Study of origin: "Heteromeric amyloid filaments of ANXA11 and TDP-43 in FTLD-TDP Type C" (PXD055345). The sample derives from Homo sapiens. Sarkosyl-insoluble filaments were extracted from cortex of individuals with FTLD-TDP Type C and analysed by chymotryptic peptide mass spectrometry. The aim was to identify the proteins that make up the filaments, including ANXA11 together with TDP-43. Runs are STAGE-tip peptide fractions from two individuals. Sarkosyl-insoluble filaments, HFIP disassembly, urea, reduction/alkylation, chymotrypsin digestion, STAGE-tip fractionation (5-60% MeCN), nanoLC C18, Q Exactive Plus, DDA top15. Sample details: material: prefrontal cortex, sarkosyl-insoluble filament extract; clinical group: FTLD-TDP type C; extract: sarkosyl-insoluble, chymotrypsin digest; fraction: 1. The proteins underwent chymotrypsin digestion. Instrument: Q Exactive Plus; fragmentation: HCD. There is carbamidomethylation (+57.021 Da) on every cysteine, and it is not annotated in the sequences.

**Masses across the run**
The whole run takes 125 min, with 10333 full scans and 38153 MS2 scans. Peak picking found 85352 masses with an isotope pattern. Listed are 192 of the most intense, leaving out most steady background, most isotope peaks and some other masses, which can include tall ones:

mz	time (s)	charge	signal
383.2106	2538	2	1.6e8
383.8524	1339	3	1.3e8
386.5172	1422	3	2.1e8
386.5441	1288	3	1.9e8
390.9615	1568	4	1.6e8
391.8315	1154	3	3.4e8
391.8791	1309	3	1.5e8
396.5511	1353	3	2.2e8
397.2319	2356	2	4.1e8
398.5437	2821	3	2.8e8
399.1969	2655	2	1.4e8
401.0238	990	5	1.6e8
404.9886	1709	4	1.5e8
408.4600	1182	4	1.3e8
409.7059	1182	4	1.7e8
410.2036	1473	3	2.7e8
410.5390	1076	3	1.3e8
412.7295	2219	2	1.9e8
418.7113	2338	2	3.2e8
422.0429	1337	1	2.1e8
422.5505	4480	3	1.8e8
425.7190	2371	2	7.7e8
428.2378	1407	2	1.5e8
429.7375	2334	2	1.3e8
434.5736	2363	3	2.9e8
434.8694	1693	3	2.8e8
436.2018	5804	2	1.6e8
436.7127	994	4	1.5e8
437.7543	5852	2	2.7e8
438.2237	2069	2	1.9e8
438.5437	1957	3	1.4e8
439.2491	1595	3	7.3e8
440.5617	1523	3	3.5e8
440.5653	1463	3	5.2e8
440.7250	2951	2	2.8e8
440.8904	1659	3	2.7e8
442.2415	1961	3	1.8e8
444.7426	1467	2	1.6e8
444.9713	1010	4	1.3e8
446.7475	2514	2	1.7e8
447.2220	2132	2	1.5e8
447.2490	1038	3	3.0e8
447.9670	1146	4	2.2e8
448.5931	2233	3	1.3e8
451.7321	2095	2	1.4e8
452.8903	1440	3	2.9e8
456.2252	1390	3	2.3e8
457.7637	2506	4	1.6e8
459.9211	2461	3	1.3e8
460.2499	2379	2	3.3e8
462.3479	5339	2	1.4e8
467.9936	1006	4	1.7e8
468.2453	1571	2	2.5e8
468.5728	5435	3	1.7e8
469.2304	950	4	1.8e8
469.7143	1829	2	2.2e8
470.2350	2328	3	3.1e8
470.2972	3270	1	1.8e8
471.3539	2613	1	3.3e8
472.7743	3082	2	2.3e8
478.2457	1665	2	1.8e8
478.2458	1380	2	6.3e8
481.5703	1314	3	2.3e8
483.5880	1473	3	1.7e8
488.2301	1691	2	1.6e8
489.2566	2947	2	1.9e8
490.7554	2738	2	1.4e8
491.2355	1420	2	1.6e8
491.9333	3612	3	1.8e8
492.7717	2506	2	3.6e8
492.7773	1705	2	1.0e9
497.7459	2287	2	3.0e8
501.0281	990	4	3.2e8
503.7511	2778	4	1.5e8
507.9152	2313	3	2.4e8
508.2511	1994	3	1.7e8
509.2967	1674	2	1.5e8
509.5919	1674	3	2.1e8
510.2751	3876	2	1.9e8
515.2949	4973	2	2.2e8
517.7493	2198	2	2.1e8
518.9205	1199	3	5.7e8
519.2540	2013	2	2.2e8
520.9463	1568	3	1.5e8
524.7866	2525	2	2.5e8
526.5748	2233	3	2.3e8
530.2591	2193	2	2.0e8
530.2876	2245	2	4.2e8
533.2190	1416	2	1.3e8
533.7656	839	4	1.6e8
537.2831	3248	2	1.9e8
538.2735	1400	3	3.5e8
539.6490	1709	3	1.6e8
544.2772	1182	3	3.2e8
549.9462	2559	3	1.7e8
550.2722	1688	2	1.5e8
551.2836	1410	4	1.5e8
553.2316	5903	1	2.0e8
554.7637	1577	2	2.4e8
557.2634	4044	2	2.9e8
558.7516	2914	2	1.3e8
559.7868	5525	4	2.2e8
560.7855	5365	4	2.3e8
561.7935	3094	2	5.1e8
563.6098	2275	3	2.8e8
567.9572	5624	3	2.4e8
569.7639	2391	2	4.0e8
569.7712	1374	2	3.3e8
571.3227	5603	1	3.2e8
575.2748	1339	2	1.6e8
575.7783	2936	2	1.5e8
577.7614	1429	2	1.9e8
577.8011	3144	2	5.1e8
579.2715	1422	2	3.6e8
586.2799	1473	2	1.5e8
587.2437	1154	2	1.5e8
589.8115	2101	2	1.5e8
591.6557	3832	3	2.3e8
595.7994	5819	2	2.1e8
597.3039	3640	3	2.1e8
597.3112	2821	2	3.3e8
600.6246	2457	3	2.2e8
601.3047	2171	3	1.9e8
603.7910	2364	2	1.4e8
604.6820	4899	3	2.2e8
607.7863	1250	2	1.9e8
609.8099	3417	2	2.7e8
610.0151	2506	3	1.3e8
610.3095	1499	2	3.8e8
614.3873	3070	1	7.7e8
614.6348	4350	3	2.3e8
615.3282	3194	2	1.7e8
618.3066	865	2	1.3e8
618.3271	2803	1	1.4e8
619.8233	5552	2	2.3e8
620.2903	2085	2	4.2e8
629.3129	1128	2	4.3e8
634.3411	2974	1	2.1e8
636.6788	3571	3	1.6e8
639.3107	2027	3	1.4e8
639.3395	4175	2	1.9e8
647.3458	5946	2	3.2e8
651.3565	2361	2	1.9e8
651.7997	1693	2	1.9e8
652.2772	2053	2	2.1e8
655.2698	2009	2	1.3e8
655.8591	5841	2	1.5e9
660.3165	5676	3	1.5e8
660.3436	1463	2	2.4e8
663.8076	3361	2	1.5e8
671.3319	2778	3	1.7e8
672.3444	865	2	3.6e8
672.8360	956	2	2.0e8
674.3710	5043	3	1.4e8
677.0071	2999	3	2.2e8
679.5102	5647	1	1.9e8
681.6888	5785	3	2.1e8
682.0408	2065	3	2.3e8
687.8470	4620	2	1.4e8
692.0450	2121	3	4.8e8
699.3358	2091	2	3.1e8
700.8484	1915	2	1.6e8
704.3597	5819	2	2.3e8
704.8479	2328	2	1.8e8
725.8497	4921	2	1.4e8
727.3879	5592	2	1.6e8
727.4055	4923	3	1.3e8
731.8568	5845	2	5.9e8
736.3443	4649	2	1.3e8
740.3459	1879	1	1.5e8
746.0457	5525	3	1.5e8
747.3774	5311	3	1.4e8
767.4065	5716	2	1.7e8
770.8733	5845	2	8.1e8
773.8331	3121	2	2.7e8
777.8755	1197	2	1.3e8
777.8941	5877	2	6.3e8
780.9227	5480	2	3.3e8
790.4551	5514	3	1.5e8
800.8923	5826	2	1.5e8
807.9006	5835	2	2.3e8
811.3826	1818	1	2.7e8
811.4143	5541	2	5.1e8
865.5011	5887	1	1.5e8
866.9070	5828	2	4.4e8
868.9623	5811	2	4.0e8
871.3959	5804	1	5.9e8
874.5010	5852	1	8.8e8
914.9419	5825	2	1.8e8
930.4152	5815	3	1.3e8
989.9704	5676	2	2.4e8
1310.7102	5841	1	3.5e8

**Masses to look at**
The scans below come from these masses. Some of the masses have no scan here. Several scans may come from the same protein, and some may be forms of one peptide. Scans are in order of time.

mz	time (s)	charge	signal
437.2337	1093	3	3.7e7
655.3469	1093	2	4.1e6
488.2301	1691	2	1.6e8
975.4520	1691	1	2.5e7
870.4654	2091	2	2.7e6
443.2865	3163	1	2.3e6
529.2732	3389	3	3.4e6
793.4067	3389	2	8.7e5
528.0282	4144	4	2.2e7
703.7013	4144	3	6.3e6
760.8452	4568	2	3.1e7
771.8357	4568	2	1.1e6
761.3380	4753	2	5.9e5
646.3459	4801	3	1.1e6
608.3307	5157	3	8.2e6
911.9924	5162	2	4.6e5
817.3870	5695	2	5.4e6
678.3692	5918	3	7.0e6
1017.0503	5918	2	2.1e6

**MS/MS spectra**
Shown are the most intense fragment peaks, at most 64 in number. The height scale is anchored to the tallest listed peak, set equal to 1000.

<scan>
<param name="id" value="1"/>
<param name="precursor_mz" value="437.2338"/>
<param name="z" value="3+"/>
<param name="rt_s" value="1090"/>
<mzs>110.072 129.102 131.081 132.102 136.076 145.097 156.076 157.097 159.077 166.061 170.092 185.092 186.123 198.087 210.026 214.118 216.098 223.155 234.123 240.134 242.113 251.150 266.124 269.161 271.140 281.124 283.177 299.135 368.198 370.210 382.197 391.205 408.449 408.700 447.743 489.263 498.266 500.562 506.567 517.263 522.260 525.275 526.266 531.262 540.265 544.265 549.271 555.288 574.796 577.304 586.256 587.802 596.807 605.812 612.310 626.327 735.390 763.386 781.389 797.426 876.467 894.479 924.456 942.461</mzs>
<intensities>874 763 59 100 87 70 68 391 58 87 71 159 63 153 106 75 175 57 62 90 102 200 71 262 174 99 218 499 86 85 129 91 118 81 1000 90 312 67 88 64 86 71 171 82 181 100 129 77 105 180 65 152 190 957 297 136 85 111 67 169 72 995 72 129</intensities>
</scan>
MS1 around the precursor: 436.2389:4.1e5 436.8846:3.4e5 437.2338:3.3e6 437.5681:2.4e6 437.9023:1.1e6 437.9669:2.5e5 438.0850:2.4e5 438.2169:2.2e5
Fragment ions: y1 132.102 | y2 269.161 | y3 370.210 | y4 498.266 | y5 555.288 | y6 612.310 | y8 797.426 | y9 894.479 | y9(2+) 447.743 | y12(2+) 577.304 | y13(2+) 605.812 | b2 157.097 | b3 214.118 | y2-18 251.150 | y9-18 876.467 | y10-18(2+) 489.263 | y13-18(2+) 596.807 | a2 129.102 | a3 186.123 | int(GT-28) 131.081 | int(GT) 159.077 | int(GGT-18) 198.087 | int(GGT) 216.098 | int(PGK) 283.177 | int(PGKGGQ) 525.275 | Imm-H 110.072
ID: VGGTTPGKGGQTHL
Est. probability: 0.99
Lower-ranked matches: none found
Protein: Succinate--CoA ligase [ADP/GDP-forming] subunit alpha, mitochondrial (SUCLG1, P53597)

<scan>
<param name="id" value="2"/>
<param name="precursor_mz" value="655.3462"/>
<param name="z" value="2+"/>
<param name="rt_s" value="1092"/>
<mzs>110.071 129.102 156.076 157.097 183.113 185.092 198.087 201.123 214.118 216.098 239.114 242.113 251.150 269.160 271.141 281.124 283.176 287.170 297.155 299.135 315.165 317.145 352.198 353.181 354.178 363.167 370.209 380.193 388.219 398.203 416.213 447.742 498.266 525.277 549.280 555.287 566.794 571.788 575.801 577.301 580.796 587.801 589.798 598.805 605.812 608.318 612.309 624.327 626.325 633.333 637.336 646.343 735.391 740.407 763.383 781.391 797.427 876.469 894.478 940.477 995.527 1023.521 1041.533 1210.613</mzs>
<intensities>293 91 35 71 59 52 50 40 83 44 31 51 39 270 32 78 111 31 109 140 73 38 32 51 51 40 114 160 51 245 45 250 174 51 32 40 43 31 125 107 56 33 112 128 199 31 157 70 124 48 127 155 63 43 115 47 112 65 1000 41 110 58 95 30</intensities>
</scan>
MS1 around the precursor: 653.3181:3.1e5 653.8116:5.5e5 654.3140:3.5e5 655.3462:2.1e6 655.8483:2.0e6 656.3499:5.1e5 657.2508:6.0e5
The same neutral mass as scan 1, at another charge and at about the same time. Shared peaks include scan 1's y4, y5, y6, y8, y9, y9(2+), y12(2+) and y13(2+).
Fragment ions: y2 269.160 | y3 370.209 | y4 498.266 | y5 555.287 | y6 612.309 | y7 740.407 | y8 797.427 | y9 894.478 | y9(2+) 447.742 | y10 995.527 | y12(2+) 577.301 | y13 1210.613 | y13(2+) 605.812 | b2 157.097 | b3 214.118 | b4 315.165 | b5 416.213 | b11 940.477 | b12 1041.533 | b13(2+) 589.798 | y2-18 251.150 | y3-18 352.198 | y9-18 876.469 | b4-18 297.155 | b5-18 398.203 | b12-18 1023.521 | b13-18(2+) 580.796 | a2 129.102 | a4 287.170 | a5 388.219 | precursor-18(2+) 646.343 | int(GGT-18) 198.087 | int(GGT) 216.098 | int(TH) 239.114 | int(PGK) 283.176 | int(GGTT) 317.145 | int(PGKGGQ) 525.277 | Imm-H 110.071
ID: VGGTTPGKGGQTHL
Est. probability: 0.99
Lower-ranked matches: none found
Protein: Succinate--CoA ligase [ADP/GDP-forming] subunit alpha, mitochondrial (SUCLG1, P53597)

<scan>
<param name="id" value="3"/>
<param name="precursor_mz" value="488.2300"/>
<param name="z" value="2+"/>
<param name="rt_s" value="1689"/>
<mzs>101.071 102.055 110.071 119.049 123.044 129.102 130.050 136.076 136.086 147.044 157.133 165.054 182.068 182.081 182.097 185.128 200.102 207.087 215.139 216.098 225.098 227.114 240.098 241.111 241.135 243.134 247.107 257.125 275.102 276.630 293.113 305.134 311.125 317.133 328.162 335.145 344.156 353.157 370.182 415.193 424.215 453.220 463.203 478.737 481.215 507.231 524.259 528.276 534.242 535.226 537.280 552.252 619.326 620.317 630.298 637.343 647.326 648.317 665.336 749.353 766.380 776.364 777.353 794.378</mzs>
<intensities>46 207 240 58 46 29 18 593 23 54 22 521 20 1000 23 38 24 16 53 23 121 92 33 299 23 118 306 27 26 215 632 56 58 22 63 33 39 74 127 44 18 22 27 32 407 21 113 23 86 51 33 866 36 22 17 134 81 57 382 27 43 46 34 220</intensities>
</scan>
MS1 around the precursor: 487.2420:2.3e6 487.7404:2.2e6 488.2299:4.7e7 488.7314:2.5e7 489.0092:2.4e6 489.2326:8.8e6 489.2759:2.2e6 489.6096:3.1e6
Fragment ions: y1 182.081 | y2 311.125 | b2 225.098 | b3 353.157 | b4 481.215 | b4(2+) 241.111 | b5 552.252 | b5(2+) 276.630 | b6 665.336 | b7 794.378 | y2-18 293.113 | b2-18 207.087 | b3-18 335.145 | b4-18 463.203 | b5-18 534.242 | b5-17 535.226 | b6-18 647.326 | b7-18 776.364 | b7-17 777.353 | a4 453.220 | a5 524.259 | a6 637.343 | a7 766.380 | int(AL-28) 157.133 | int(AL) 185.128 | int(QA) 200.102 | int(LE-28) 215.139 | int(SQ) 216.098 | int(LE) 243.134 | int(QQ) 257.125 | int(QQA) 328.162 | int(SQQ) 344.156 | int(SQQA) 415.193 | Imm-Q 101.071 | Imm-E 102.055 | Imm-H 110.071 | Imm-Y 136.076
ID: HSQQALEY
Est. probability: 0.95
Lower-ranked matches: none found
Protein: Succinate--CoA ligase [ADP/GDP-forming] subunit alpha, mitochondrial (SUCLG1, P53597)

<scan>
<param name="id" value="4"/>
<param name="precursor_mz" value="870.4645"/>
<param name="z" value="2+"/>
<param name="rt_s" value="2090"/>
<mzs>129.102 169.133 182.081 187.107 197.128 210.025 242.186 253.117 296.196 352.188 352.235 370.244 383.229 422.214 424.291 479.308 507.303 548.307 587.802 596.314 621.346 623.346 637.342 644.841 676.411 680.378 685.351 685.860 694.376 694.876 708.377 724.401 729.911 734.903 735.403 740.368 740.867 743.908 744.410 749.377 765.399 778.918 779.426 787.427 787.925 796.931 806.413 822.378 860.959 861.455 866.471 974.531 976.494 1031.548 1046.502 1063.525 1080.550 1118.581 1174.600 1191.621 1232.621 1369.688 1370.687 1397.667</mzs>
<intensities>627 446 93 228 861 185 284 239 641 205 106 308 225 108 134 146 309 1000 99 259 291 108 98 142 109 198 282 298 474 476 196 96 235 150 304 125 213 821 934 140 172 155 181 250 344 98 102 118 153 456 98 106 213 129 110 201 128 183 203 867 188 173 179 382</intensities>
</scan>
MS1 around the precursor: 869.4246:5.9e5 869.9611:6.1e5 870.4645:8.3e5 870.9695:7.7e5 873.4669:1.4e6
Fragment ions: y2 253.117 | y3 352.188 | y5 548.307 | y9 974.531 | y10 1031.548 | y11 1118.581 | y12 1232.621 | y13 1369.688 | y13(2+) 685.351 | y14(2+) 749.377 | b2 242.186 | b3 370.244 | b4 507.303 | b5 621.346 | b6 708.377 | b7 765.399 | b9 976.494 | b10 1063.525 | b11 1191.621 | b11(2+) 596.314 | b12(2+) 644.841 | b13(2+) 694.376 | b14(2+) 743.908 | b15(2+) 787.427 | y14-18(2+) 740.368 | y14-17(2+) 740.867 | b3-18 352.235 | b10-17 1046.502 | b11-17 1174.600 | b11-17(2+) 587.802 | b13-17(2+) 685.860 | b14-18(2+) 734.903 | b14-17(2+) 735.403 | b15-17(2+) 778.918 | a4 479.308 | a6 680.378 | precursor-18(2+) 860.959 | precursor-17(2+) 861.455 | int(PV-28) 169.133 | int(VS) 187.107 | int(PV) 197.128 | int(PVV) 296.196 | int(PVVS) 383.229 | int(KPVV) 424.291 | int(PNSKPV) 623.346 | b13(2+)+i 694.876 | b14(2+)+i 744.410 | b15-17(2+)+i 779.426 | b15(2+)+i 787.925 | y13+i 1370.687
ID: LKQHNSGPNSKPVVSF isolated at M+1
Est. probability: 0.99
Lower-ranked matches: none found
Protein: Succinate--CoA ligase [ADP/GDP-forming] subunit alpha, mitochondrial (SUCLG1, P53597)

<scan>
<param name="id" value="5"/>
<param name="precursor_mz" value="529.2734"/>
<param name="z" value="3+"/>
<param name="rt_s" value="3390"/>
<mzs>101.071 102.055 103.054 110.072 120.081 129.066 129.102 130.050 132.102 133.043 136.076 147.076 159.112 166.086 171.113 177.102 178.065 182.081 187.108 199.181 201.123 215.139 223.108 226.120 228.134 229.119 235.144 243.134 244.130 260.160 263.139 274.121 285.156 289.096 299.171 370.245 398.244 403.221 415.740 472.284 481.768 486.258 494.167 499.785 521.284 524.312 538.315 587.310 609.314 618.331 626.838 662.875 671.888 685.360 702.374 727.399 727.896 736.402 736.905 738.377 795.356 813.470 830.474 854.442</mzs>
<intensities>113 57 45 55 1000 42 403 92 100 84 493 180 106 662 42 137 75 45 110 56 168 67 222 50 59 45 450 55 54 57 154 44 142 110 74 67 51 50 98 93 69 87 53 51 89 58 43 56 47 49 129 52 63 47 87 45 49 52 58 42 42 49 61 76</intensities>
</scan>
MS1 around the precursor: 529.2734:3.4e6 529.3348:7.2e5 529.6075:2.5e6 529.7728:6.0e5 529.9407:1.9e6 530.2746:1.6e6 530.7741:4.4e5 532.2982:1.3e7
Fragment ions: y1 166.086 | y2 223.108 | b2 263.139 | b8(2+) 481.768 | b9(2+) 538.315 | b10(2+) 618.331 | y4-17 494.167 | a2 235.144 | int(DK) 244.130 | int(IC) 274.121 | int(CQ) 289.096 | Imm-Q 101.071 | Imm-F 120.081 | Imm-C(cam) 133.043 | Imm-Y 136.076
ID: YVDKNTKIICQGF
Est. probability: 0.99
Lower-ranked matches: none found
Protein: Succinate--CoA ligase [ADP/GDP-forming] subunit alpha, mitochondrial (SUCLG1, P53597)

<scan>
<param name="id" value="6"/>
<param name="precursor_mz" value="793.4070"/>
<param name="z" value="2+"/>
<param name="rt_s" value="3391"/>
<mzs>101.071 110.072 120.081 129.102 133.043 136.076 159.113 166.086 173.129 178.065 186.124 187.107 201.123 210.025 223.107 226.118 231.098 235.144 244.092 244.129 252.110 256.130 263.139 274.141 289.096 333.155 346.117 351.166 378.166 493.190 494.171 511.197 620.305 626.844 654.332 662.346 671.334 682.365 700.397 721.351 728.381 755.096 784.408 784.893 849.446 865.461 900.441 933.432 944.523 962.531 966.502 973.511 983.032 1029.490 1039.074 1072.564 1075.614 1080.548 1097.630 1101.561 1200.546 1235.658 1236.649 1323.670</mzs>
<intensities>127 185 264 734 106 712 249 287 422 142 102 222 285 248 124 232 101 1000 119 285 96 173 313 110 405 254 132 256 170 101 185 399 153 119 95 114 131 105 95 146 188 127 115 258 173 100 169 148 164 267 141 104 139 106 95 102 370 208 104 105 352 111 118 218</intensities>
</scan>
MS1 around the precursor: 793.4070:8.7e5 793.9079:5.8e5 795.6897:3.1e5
Same neutral mass as scan 5, at another charge and at about the same time. Shared peaks include that scan's b2, y1 and y2.
Fragment ions: y1 166.086 | y2 223.107 | y3 351.166 | y4 511.197 | y7 865.461 | y8 966.502 | y9 1080.548 | y11 1323.670 | y11(2+) 662.346 | b2 263.139 | b3 378.166 | b5 620.305 | b6 721.351 | b7 849.446 | b8 962.531 | b9 1075.614 | y3-18 333.155 | y4-18 493.190 | y4-17 494.171 | b8-18 944.523 | a2 235.144 | precursor-18(2+) 784.408 | precursor-17(2+) 784.893 | int(DK) 244.129 | int(CQ) 289.096 | int(CQG) 346.117 | Imm-Q 101.071 | Imm-F 120.081 | Imm-C(cam) 133.043 | Imm-Y 136.076
ID: YVDKNTKIICQGF
Est. probability: 0.99
Lower-ranked matches: none found
Protein: Succinate--CoA ligase [ADP/GDP-forming] subunit alpha, mitochondrial (SUCLG1, P53597)

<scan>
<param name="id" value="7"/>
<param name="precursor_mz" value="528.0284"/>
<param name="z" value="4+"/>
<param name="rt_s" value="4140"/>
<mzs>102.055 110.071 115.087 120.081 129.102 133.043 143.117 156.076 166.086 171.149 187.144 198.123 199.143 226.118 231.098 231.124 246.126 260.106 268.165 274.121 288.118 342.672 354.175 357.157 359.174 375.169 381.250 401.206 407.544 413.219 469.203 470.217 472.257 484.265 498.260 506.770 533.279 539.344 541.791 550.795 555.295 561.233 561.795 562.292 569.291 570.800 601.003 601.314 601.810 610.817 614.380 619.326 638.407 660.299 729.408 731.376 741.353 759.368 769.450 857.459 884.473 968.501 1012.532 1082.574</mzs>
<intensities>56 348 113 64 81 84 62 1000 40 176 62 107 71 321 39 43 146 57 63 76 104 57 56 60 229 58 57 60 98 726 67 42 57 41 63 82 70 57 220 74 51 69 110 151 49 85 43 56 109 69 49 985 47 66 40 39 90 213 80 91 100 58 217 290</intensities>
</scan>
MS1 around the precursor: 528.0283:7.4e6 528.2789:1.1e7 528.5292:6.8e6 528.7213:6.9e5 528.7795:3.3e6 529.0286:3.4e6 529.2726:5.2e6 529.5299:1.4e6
Fragment ions: y1 156.076 | y4 539.344 | y5 638.407 | y6 769.450 | y7 884.473 | y8 1012.532 | y8(2+) 506.770 | y9(2+) 570.800 | y10(2+) 619.326 | y10(3+) 413.219 | b2 199.143 | b3 359.174 | b4 472.257 | b7 759.368 | y8-17(2+) 498.260 | y9-18(2+) 561.795 | y10-17(2+) 610.817 | b5-18 555.295 | b7-18 741.353 | b17-18(2+) 968.501 | a2 171.149 | a7 731.376 | int(PQ-28) 198.123 | int(PQ) 226.118 | int(TE) 231.098 | int(CI-28) 246.126 | int(VC) 260.106 | int(GIP) 268.165 | int(CI) 274.121 | int(TEG) 288.118 | int(PQQ) 354.175 | int(CIT-18) 357.157 | int(CIT) 375.169 | int(PQQD) 469.203 | Imm-E 102.055 | Imm-H 110.071 | Imm-C(cam) 133.043 | y9-18(2+)+i 562.292
ID: VVCITEGIPQQDMVRVKH
Est. probability: 0.99
Lower-ranked matches: none found
Protein: Succinate--CoA ligase [ADP/GDP-forming] subunit alpha, mitochondrial (SUCLG1, P53597)

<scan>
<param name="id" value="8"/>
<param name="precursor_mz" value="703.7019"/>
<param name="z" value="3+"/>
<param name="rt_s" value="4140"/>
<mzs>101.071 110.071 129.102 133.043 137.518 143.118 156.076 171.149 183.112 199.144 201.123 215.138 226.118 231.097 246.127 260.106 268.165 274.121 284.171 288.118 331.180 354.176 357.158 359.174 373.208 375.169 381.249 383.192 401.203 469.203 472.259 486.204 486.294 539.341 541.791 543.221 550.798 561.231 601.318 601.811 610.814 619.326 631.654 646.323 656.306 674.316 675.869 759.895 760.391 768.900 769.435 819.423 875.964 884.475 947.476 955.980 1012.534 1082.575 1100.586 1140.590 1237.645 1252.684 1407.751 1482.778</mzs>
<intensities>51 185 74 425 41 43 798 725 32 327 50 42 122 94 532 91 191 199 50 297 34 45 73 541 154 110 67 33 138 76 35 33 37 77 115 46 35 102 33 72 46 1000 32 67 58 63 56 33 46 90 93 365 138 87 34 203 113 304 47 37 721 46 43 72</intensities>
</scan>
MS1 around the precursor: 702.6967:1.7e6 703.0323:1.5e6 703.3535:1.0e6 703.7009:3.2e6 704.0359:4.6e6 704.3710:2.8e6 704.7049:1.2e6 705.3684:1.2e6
Same neutral mass as scan 7, at another charge and at about the same time. The peaks in common include that scan's b2, b3, b4, y1, y4, y7, y8 and y10(2+).
Fragment ions: y1 156.076 | y2 284.171 | y4 539.341 | y7 884.475 | y8 1012.534 | y9 1140.590 | y10 1237.645 | y10(2+) 619.326 | y11(2+) 675.869 | y12 1407.751 | y13(2+) 768.900 | y14(2+) 819.423 | y15(2+) 875.964 | y16(2+) 955.980 | b2 199.144 | b3 359.174 | b4 472.259 | y10-17(2+) 610.814 | y13-18(2+) 759.895 | y13-17(2+) 760.391 | y16-17(2+) 947.476 | a2 171.149 | a3 331.180 | int(IT) 215.138 | int(PQ) 226.118 | int(TE) 231.097 | int(CI-28) 246.127 | int(VC) 260.106 | int(GIP) 268.165 | int(CI) 274.121 | int(TEG) 288.118 | int(PQQ) 354.176 | int(CIT-18) 357.158 | int(CIT) 375.169 | int(ITEG) 401.203 | int(PQQD) 469.203 | Imm-Q 101.071 | Imm-H 110.071 | Imm-C(cam) 133.043
ID: VVCITEGIPQQDMVRVKH
Est. probability: 0.99
Lower-ranked matches: none found
Protein: Succinate--CoA ligase [ADP/GDP-forming] subunit alpha, mitochondrial (SUCLG1, P53597)

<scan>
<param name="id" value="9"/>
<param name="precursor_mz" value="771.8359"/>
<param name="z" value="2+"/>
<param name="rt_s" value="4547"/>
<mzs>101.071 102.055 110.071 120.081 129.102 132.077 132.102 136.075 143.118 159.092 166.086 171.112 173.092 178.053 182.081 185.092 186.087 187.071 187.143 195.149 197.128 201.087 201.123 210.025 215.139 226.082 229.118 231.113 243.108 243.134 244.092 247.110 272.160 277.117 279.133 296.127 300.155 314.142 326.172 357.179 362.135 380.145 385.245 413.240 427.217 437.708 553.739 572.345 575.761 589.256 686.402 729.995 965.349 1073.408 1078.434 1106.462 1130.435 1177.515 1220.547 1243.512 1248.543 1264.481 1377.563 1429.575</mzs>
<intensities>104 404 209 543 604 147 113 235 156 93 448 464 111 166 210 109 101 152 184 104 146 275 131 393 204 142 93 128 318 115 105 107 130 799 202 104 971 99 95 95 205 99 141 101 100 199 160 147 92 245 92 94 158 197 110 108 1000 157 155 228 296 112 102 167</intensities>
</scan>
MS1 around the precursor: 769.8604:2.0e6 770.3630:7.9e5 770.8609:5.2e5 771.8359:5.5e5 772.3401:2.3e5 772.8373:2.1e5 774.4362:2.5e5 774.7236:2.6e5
Fragment ions: y1 166.086 | y10 1073.408 | y11 1130.435 | y12 1243.512 | y14 1429.575 | b2 171.112 | b3 300.155 | b4 413.240 | b11 1106.462 | b12 1177.515 | b13 1248.543 | b14 1377.563 | y2-18 277.117 | a2 143.118 | a3 272.160 | a4 385.245 | a13 1220.547 | int(AE-28) 173.092 | int(NA) 186.087 | int(GE) 187.071 | int(AE) 201.087 | int(EI-28) 215.139 | int(EN-18) 226.082 | int(GNA) 243.108 | int(EI) 243.134 | int(EN) 244.092 | int(GEIG) 357.179 | Imm-E 102.055 | Imm-F 120.081
ID: IGEIGGNAEENAAEF + a sodium ion in place of a proton (+21.982 Da) (site open)
Est. probability: 0.90
Lower-ranked matches: none found
Protein: Succinate--CoA ligase [ADP/GDP-forming] subunit alpha, mitochondrial (SUCLG1, P53597)

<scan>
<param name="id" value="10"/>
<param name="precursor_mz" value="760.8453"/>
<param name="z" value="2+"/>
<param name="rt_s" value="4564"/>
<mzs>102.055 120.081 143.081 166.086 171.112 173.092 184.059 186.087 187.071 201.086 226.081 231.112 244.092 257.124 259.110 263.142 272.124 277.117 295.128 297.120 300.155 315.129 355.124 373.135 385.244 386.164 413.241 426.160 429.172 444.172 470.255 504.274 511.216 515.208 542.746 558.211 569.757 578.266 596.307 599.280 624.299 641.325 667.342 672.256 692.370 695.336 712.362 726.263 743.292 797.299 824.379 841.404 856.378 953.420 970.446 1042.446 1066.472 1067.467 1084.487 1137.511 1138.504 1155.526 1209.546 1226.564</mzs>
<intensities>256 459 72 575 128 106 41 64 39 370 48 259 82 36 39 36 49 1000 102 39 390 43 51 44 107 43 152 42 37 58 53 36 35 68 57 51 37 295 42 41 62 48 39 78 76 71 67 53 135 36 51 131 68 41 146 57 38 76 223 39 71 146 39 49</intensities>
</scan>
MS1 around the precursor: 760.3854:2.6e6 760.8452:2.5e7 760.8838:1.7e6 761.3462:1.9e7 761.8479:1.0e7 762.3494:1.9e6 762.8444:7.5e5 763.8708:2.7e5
Compared with scan 9, the neutral mass is about 21.98 Da lighter. Shared peaks include that scan's b2, b3, b4 and y1. Moved by the same mass: scan 9's b11 to 1084.487, b12 to 1155.526, b13 to 1226.564.
Fragment ions: y1 166.086 | y2 295.128 | b2 171.112 | b3 300.155 | b4 413.241 | b5 470.255 | b7 641.325 | b8 712.362 | b9 841.404 | b10 970.446 | b11 1084.487 | b12 1155.526 | b13 1226.564 | y2-18 277.117 | b7-17 624.299 | b8-17 695.336 | b9-17 824.379 | b10-17 953.420 | b11-18 1066.472 | b11-17 1067.467 | b12-18 1137.511 | b12-17 1138.504 | b13-17 1209.546 | a4 385.244 | int(AA) 143.081 | int(AE-28) 173.092 | int(NA) 186.087 | int(GE) 187.071 | int(AE) 201.086 | int(EN-18) 226.081 | int(EN) 244.092 | int(NAA) 257.124 | int(AAE) 272.124 | int(NAE-18) 297.120 | int(NAE) 315.129 | int(EEN-18) 355.124 | int(EEN) 373.135 | int(ENAA) 386.164 | int(NAEE) 444.172 | Imm-E 102.055 | Imm-F 120.081
ID: IGEIGGNAEENAAEF
Est. probability: 0.99
Lower-ranked matches: none found
Protein: Succinate--CoA ligase [ADP/GDP-forming] subunit alpha, mitochondrial (SUCLG1, P53597)

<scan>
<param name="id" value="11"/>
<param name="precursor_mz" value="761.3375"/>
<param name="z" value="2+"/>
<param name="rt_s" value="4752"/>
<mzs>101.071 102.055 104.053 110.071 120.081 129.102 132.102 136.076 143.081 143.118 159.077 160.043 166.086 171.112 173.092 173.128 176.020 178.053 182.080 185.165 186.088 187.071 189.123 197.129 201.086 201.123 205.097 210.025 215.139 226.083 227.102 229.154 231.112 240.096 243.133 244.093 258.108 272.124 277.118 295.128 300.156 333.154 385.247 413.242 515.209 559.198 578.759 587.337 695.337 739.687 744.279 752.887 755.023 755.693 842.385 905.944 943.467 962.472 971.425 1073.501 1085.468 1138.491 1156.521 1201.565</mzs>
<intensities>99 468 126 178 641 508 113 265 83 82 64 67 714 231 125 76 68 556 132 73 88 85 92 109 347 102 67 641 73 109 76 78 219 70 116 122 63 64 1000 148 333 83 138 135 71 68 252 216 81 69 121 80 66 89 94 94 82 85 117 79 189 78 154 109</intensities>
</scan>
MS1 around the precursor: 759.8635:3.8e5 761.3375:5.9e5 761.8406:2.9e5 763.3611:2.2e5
Relative to scan 10, the neutral mass is about 0.98 Da heavier. Shared peaks include scan 10's b2, b3, b4, y1 and y2. Moved by the same mass: scan 10's b9 to 842.385, b10 to 971.425, b11 to 1085.468, b12 to 1156.521.
Fragment ions: y1 166.086 | y2 295.128 | b2 171.112 | b3 300.156 | b4 413.242 | b9 842.385 | b10 971.425 | b11 1085.468 | b12 1156.521 | y2-18 277.118 | b8-18 695.337 | b12-18 1138.491 | a2 143.118 | a4 385.247 | int(GN[Deamidated]A) 244.093 | int(AAE) 272.124 | Imm-E 102.055 | Imm-F 120.081
ID: IGEIGGN[Deamidated]AEENAAEF
Est. probability: 0.90
Lower-ranked matches: none found
Protein: Succinate--CoA ligase [ADP/GDP-forming] subunit alpha, mitochondrial (SUCLG1, P53597)

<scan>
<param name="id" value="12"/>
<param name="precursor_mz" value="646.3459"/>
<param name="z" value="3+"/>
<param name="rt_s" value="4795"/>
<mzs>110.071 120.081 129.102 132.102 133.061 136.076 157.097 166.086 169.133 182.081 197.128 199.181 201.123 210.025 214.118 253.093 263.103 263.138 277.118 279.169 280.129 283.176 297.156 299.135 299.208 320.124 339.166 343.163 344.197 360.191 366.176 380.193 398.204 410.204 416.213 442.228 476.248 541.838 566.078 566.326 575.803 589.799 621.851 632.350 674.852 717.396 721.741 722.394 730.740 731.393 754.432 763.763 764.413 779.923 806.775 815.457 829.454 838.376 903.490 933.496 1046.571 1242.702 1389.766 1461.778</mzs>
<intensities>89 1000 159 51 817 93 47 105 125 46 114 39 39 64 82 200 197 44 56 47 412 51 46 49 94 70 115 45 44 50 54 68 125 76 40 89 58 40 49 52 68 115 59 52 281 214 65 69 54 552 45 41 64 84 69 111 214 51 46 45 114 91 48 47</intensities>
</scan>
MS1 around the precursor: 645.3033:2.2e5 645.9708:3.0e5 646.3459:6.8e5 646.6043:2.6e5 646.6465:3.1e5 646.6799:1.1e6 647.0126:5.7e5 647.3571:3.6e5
Against scan 2, the neutral mass is about 627.34 Da heavier. Recurring here: that scan's b2, b3, b5 and b13(2+).
Fragment ions: y1 133.061 | y2 280.129 | y4 476.248 | b2 157.097 | b3 214.118 | b5 416.213 | b13(2+) 589.799 | b15(2+) 674.852 | b16 1461.778 | b16(2+) 731.393 | b17(2+) 779.923 | b18(2+) 829.454 | y2-17 263.103 | b4-18 297.156 | b5-18 398.204 | b16-18(2+) 722.394 | a2 129.102 | int(PV-28) 169.133 | int(PV) 197.128 | int(PGK) 283.176 | int(PVF) 344.197 | Imm-H 110.071 | Imm-F 120.081
ID: VGGTTPGKGGQTHLGLPVFN
Est. probability: 0.90
Lower-ranked matches: none found
Protein: Succinate--CoA ligase [ADP/GDP-forming] subunit alpha, mitochondrial (SUCLG1, P53597)

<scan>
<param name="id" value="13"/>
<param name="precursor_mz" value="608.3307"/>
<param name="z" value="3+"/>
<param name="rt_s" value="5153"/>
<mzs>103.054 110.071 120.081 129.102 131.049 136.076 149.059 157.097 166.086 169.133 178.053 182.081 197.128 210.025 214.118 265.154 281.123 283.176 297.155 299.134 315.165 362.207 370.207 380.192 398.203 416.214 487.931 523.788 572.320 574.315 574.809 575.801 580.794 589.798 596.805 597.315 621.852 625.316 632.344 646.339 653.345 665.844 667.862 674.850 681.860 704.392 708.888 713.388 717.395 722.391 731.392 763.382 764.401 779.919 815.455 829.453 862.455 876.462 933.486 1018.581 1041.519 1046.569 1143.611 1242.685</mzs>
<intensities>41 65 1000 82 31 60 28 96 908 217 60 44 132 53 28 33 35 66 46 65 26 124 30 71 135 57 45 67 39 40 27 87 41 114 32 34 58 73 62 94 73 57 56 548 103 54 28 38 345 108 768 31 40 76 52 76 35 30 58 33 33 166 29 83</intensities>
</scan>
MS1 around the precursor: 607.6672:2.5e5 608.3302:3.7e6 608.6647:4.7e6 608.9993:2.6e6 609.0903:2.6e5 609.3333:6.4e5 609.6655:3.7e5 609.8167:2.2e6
Against scan 12, the neutral mass is about 114.05 Da lighter. Shared peaks include that scan's b2, b3, b5, b13(2+), b15(2+), b16(2+), b17(2+) and b18(2+). Moved by the same mass: scan 12's y2 to 166.086 (y1 here), y4 to 362.207 (y3 here).
Fragment ions: y1 166.086 | y2 265.154 | y3 362.207 | y14(2+) 704.392 | y18(2+) 862.455 | b2 157.097 | b3 214.118 | b4 315.165 | b5 416.214 | b13(2+) 589.798 | b14(2+) 646.339 | b15(2+) 674.850 | b16(2+) 731.392 | b17(2+) 779.919 | b18(2+) 829.453 | b4-18 297.155 | b5-18 398.203 | b13-18(2+) 580.794 | b15-18(2+) 665.844 | b16-18(2+) 722.391 | a2 129.102 | int(PV-28) 169.133 | int(PV) 197.128 | int(PGK) 283.176 | Imm-H 110.071 | Imm-F 120.081
ID: VGGTTPGKGGQTHLGLPVF
Est. probability: 0.99
Lower-ranked matches: none found
Protein: Succinate--CoA ligase [ADP/GDP-forming] subunit alpha, mitochondrial (SUCLG1, P53597)

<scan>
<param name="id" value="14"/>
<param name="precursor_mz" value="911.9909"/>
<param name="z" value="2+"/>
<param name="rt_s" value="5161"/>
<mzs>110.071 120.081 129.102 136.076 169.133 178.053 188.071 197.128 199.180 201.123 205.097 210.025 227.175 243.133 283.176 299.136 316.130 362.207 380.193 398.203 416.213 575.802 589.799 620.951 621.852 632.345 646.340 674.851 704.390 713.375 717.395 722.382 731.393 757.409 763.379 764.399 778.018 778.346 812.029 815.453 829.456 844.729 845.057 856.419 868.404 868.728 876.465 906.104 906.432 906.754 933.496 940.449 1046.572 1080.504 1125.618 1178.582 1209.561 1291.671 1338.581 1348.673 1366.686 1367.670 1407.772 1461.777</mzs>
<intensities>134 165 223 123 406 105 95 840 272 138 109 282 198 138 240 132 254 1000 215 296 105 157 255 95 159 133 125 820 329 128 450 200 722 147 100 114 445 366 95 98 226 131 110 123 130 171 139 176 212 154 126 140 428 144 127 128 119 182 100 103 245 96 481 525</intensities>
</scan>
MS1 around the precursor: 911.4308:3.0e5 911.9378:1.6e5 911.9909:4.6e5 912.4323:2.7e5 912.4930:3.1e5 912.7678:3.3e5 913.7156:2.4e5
The same neutral mass as scan 13, in a different charge state and at about the same time. Shared peaks include that scan's b5, b13(2+), b14(2+), b15(2+), b16(2+), b18(2+), y3 and y14(2+).
Fragment ions: y3 362.207 | y14 1407.772 | y14(2+) 704.390 | b5 416.213 | b13 1178.582 | b13(2+) 589.799 | b14 1291.671 | b14(2+) 646.340 | b15(2+) 674.851 | b16 1461.777 | b16(2+) 731.393 | b18(2+) 829.456 | b5-18 398.203 | b16-18(2+) 722.382 | a2 129.102 | int(PV-28) 169.133 | int(PV) 197.128 | int(PGK) 283.176 | Imm-H 110.071 | Imm-F 120.081
ID: VGGTTPGKGGQTHLGLPVF
Est. probability: 0.90
Lower-ranked matches: none found
Protein: Succinate--CoA ligase [ADP/GDP-forming] subunit alpha, mitochondrial (SUCLG1, P53597)

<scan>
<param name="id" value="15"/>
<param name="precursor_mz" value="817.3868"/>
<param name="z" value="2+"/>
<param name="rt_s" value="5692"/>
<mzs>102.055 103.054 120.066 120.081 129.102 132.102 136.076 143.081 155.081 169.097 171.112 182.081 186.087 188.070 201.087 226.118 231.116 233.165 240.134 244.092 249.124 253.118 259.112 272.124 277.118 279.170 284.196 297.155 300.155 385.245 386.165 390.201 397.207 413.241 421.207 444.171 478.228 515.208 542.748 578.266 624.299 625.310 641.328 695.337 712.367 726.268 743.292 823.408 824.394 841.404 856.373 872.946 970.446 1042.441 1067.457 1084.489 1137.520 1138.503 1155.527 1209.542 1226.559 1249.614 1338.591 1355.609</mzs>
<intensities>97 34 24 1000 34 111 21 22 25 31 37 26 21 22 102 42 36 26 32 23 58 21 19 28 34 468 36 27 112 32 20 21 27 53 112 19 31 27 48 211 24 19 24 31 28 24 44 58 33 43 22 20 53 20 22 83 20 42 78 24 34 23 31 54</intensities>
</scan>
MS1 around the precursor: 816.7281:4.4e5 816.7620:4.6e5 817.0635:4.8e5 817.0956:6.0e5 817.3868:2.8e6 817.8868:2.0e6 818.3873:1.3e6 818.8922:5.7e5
Against scan 10, this peptide measures about 113.08 Da heavier. Recurring here: that scan's b4, b7, b8, b9, b10, b11, b12 and b13. Shifted by that mass: that scan's y1 to 279.170 (y2 here).
Fragment ions: y1 132.102 | y2 279.170 | b2 171.112 | b3 300.155 | b4 413.241 | b7 641.328 | b8 712.367 | b9 841.404 | b10 970.446 | b11 1084.489 | b12 1155.527 | b13 1226.559 | b14 1355.609 | y3-18 390.201 | b7-17 624.299 | b8-17 695.337 | b11-17 1067.457 | b12-18 1137.520 | b12-17 1138.503 | b13-17 1209.542 | b14-17 1338.591 | a4 385.245 | int(AA) 143.081 | int(NA) 186.087 | int(AE) 201.087 | int(EN) 244.092 | int(EF-28) 249.124 | int(AAE) 272.124 | int(EF) 277.118 | int(ENAA) 386.165 | int(NAEE) 444.171 | Imm-E 102.055 | Imm-F 120.081
ID: IGEIGGNAEENAAEFL
Est. probability: 0.99
Lower-ranked matches: none found
Protein: Succinate--CoA ligase [ADP/GDP-forming] subunit alpha, mitochondrial (SUCLG1, P53597)

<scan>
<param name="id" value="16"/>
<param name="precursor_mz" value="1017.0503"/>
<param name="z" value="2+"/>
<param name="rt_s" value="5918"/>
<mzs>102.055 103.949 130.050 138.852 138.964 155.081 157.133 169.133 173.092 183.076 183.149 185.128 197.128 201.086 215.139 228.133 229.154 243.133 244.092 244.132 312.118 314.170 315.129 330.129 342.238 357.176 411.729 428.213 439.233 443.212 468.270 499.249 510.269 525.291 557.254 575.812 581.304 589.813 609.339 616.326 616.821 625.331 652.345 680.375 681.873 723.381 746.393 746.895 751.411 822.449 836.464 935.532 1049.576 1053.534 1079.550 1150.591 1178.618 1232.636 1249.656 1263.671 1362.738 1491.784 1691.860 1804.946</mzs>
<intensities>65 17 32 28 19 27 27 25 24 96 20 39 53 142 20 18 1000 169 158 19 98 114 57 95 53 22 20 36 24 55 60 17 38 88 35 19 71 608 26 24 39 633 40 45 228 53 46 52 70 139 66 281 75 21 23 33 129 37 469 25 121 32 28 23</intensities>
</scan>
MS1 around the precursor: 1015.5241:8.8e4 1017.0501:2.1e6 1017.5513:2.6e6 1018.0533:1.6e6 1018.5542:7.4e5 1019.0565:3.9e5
Fragment ions: y2 229.154 | y3 342.238 | b2 197.128 | b6 609.339 | b7 680.375 | b8 751.411 | b9 822.449 | b10 935.532 | b11 1049.576 | b12 1178.618 | b13 1249.656 | b14 1362.738 | b15 1491.784 | b17 1691.860 | b18 1804.946 | b13-17 1232.636 | a2 169.133 | int(AI-28) 157.133 | int(EA-28) 173.092 | int(EA-18) 183.076 | int(AI) 185.128 | int(EA) 201.086 | int(IE-28) 215.139 | int(IN) 228.133 | int(IE) 243.133 | int(NE) 244.092 | int(EAE-18) 312.118 | int(EAI) 314.170 | int(NEA) 315.129 | int(EAE) 330.129 | int(INE) 357.176 | int(AINE) 428.213 | int(PPPF) 439.233 | int(EAIE) 443.212 | int(PPPFA) 510.269 | int(PPPFAA) 581.304 | Imm-E 102.055
ID: VPPPFAAAAINEAIEAEIPL
Est. probability: 0.95
Lower-ranked matches: none found
Protein: Succinate--CoA ligase [ADP/GDP-forming] subunit alpha, mitochondrial (SUCLG1, P53597)

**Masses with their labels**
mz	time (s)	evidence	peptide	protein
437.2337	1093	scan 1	VGGTTPGKGGQTHL	SUCLG1
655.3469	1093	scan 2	VGGTTPGKGGQTHL	SUCLG1
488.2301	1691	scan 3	HSQQALEY	SUCLG1
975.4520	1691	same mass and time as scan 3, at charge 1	HSQQALEY	SUCLG1
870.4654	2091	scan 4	LKQHNSGPNSKPVVSF isolated at M+1	SUCLG1
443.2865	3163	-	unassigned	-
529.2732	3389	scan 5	YVDKNTKIICQGF	SUCLG1
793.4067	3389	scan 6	YVDKNTKIICQGF	SUCLG1
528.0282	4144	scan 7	VVCITEGIPQQDMVRVKH	SUCLG1
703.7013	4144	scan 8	VVCITEGIPQQDMVRVKH	SUCLG1
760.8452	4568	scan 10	IGEIGGNAEENAAEF	SUCLG1
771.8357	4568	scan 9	IGEIGGNAEENAAEF with a sodium ion in place of a proton (+21.982 Da) (unlocalised)	SUCLG1
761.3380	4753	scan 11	IGEIGGN[Deamidated]AEENAAEF	SUCLG1
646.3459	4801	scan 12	VGGTTPGKGGQTHLGLPVFN	SUCLG1
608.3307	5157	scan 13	VGGTTPGKGGQTHLGLPVF	SUCLG1
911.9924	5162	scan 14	VGGTTPGKGGQTHLGLPVF	SUCLG1
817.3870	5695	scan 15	IGEIGGNAEENAAEFL	SUCLG1
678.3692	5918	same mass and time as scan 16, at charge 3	VPPPFAAAAINEAIEAEIPL	SUCLG1
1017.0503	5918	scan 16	VPPPFAAAAINEAIEAEIPL	SUCLG1

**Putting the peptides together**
- Scans 1, 2, 3, 4, 5, 6, 7, 8, 9, 10, 11, 12, 13, 14, 15 and 16: 10 peptides of Succinate--CoA ligase [ADP/GDP-forming] subunit alpha, mitochondrial (SUCLG1, P53597). These scans cover residues 51-63, 71-78, 83-102, 120-157 and 255-285 of its 346 residues.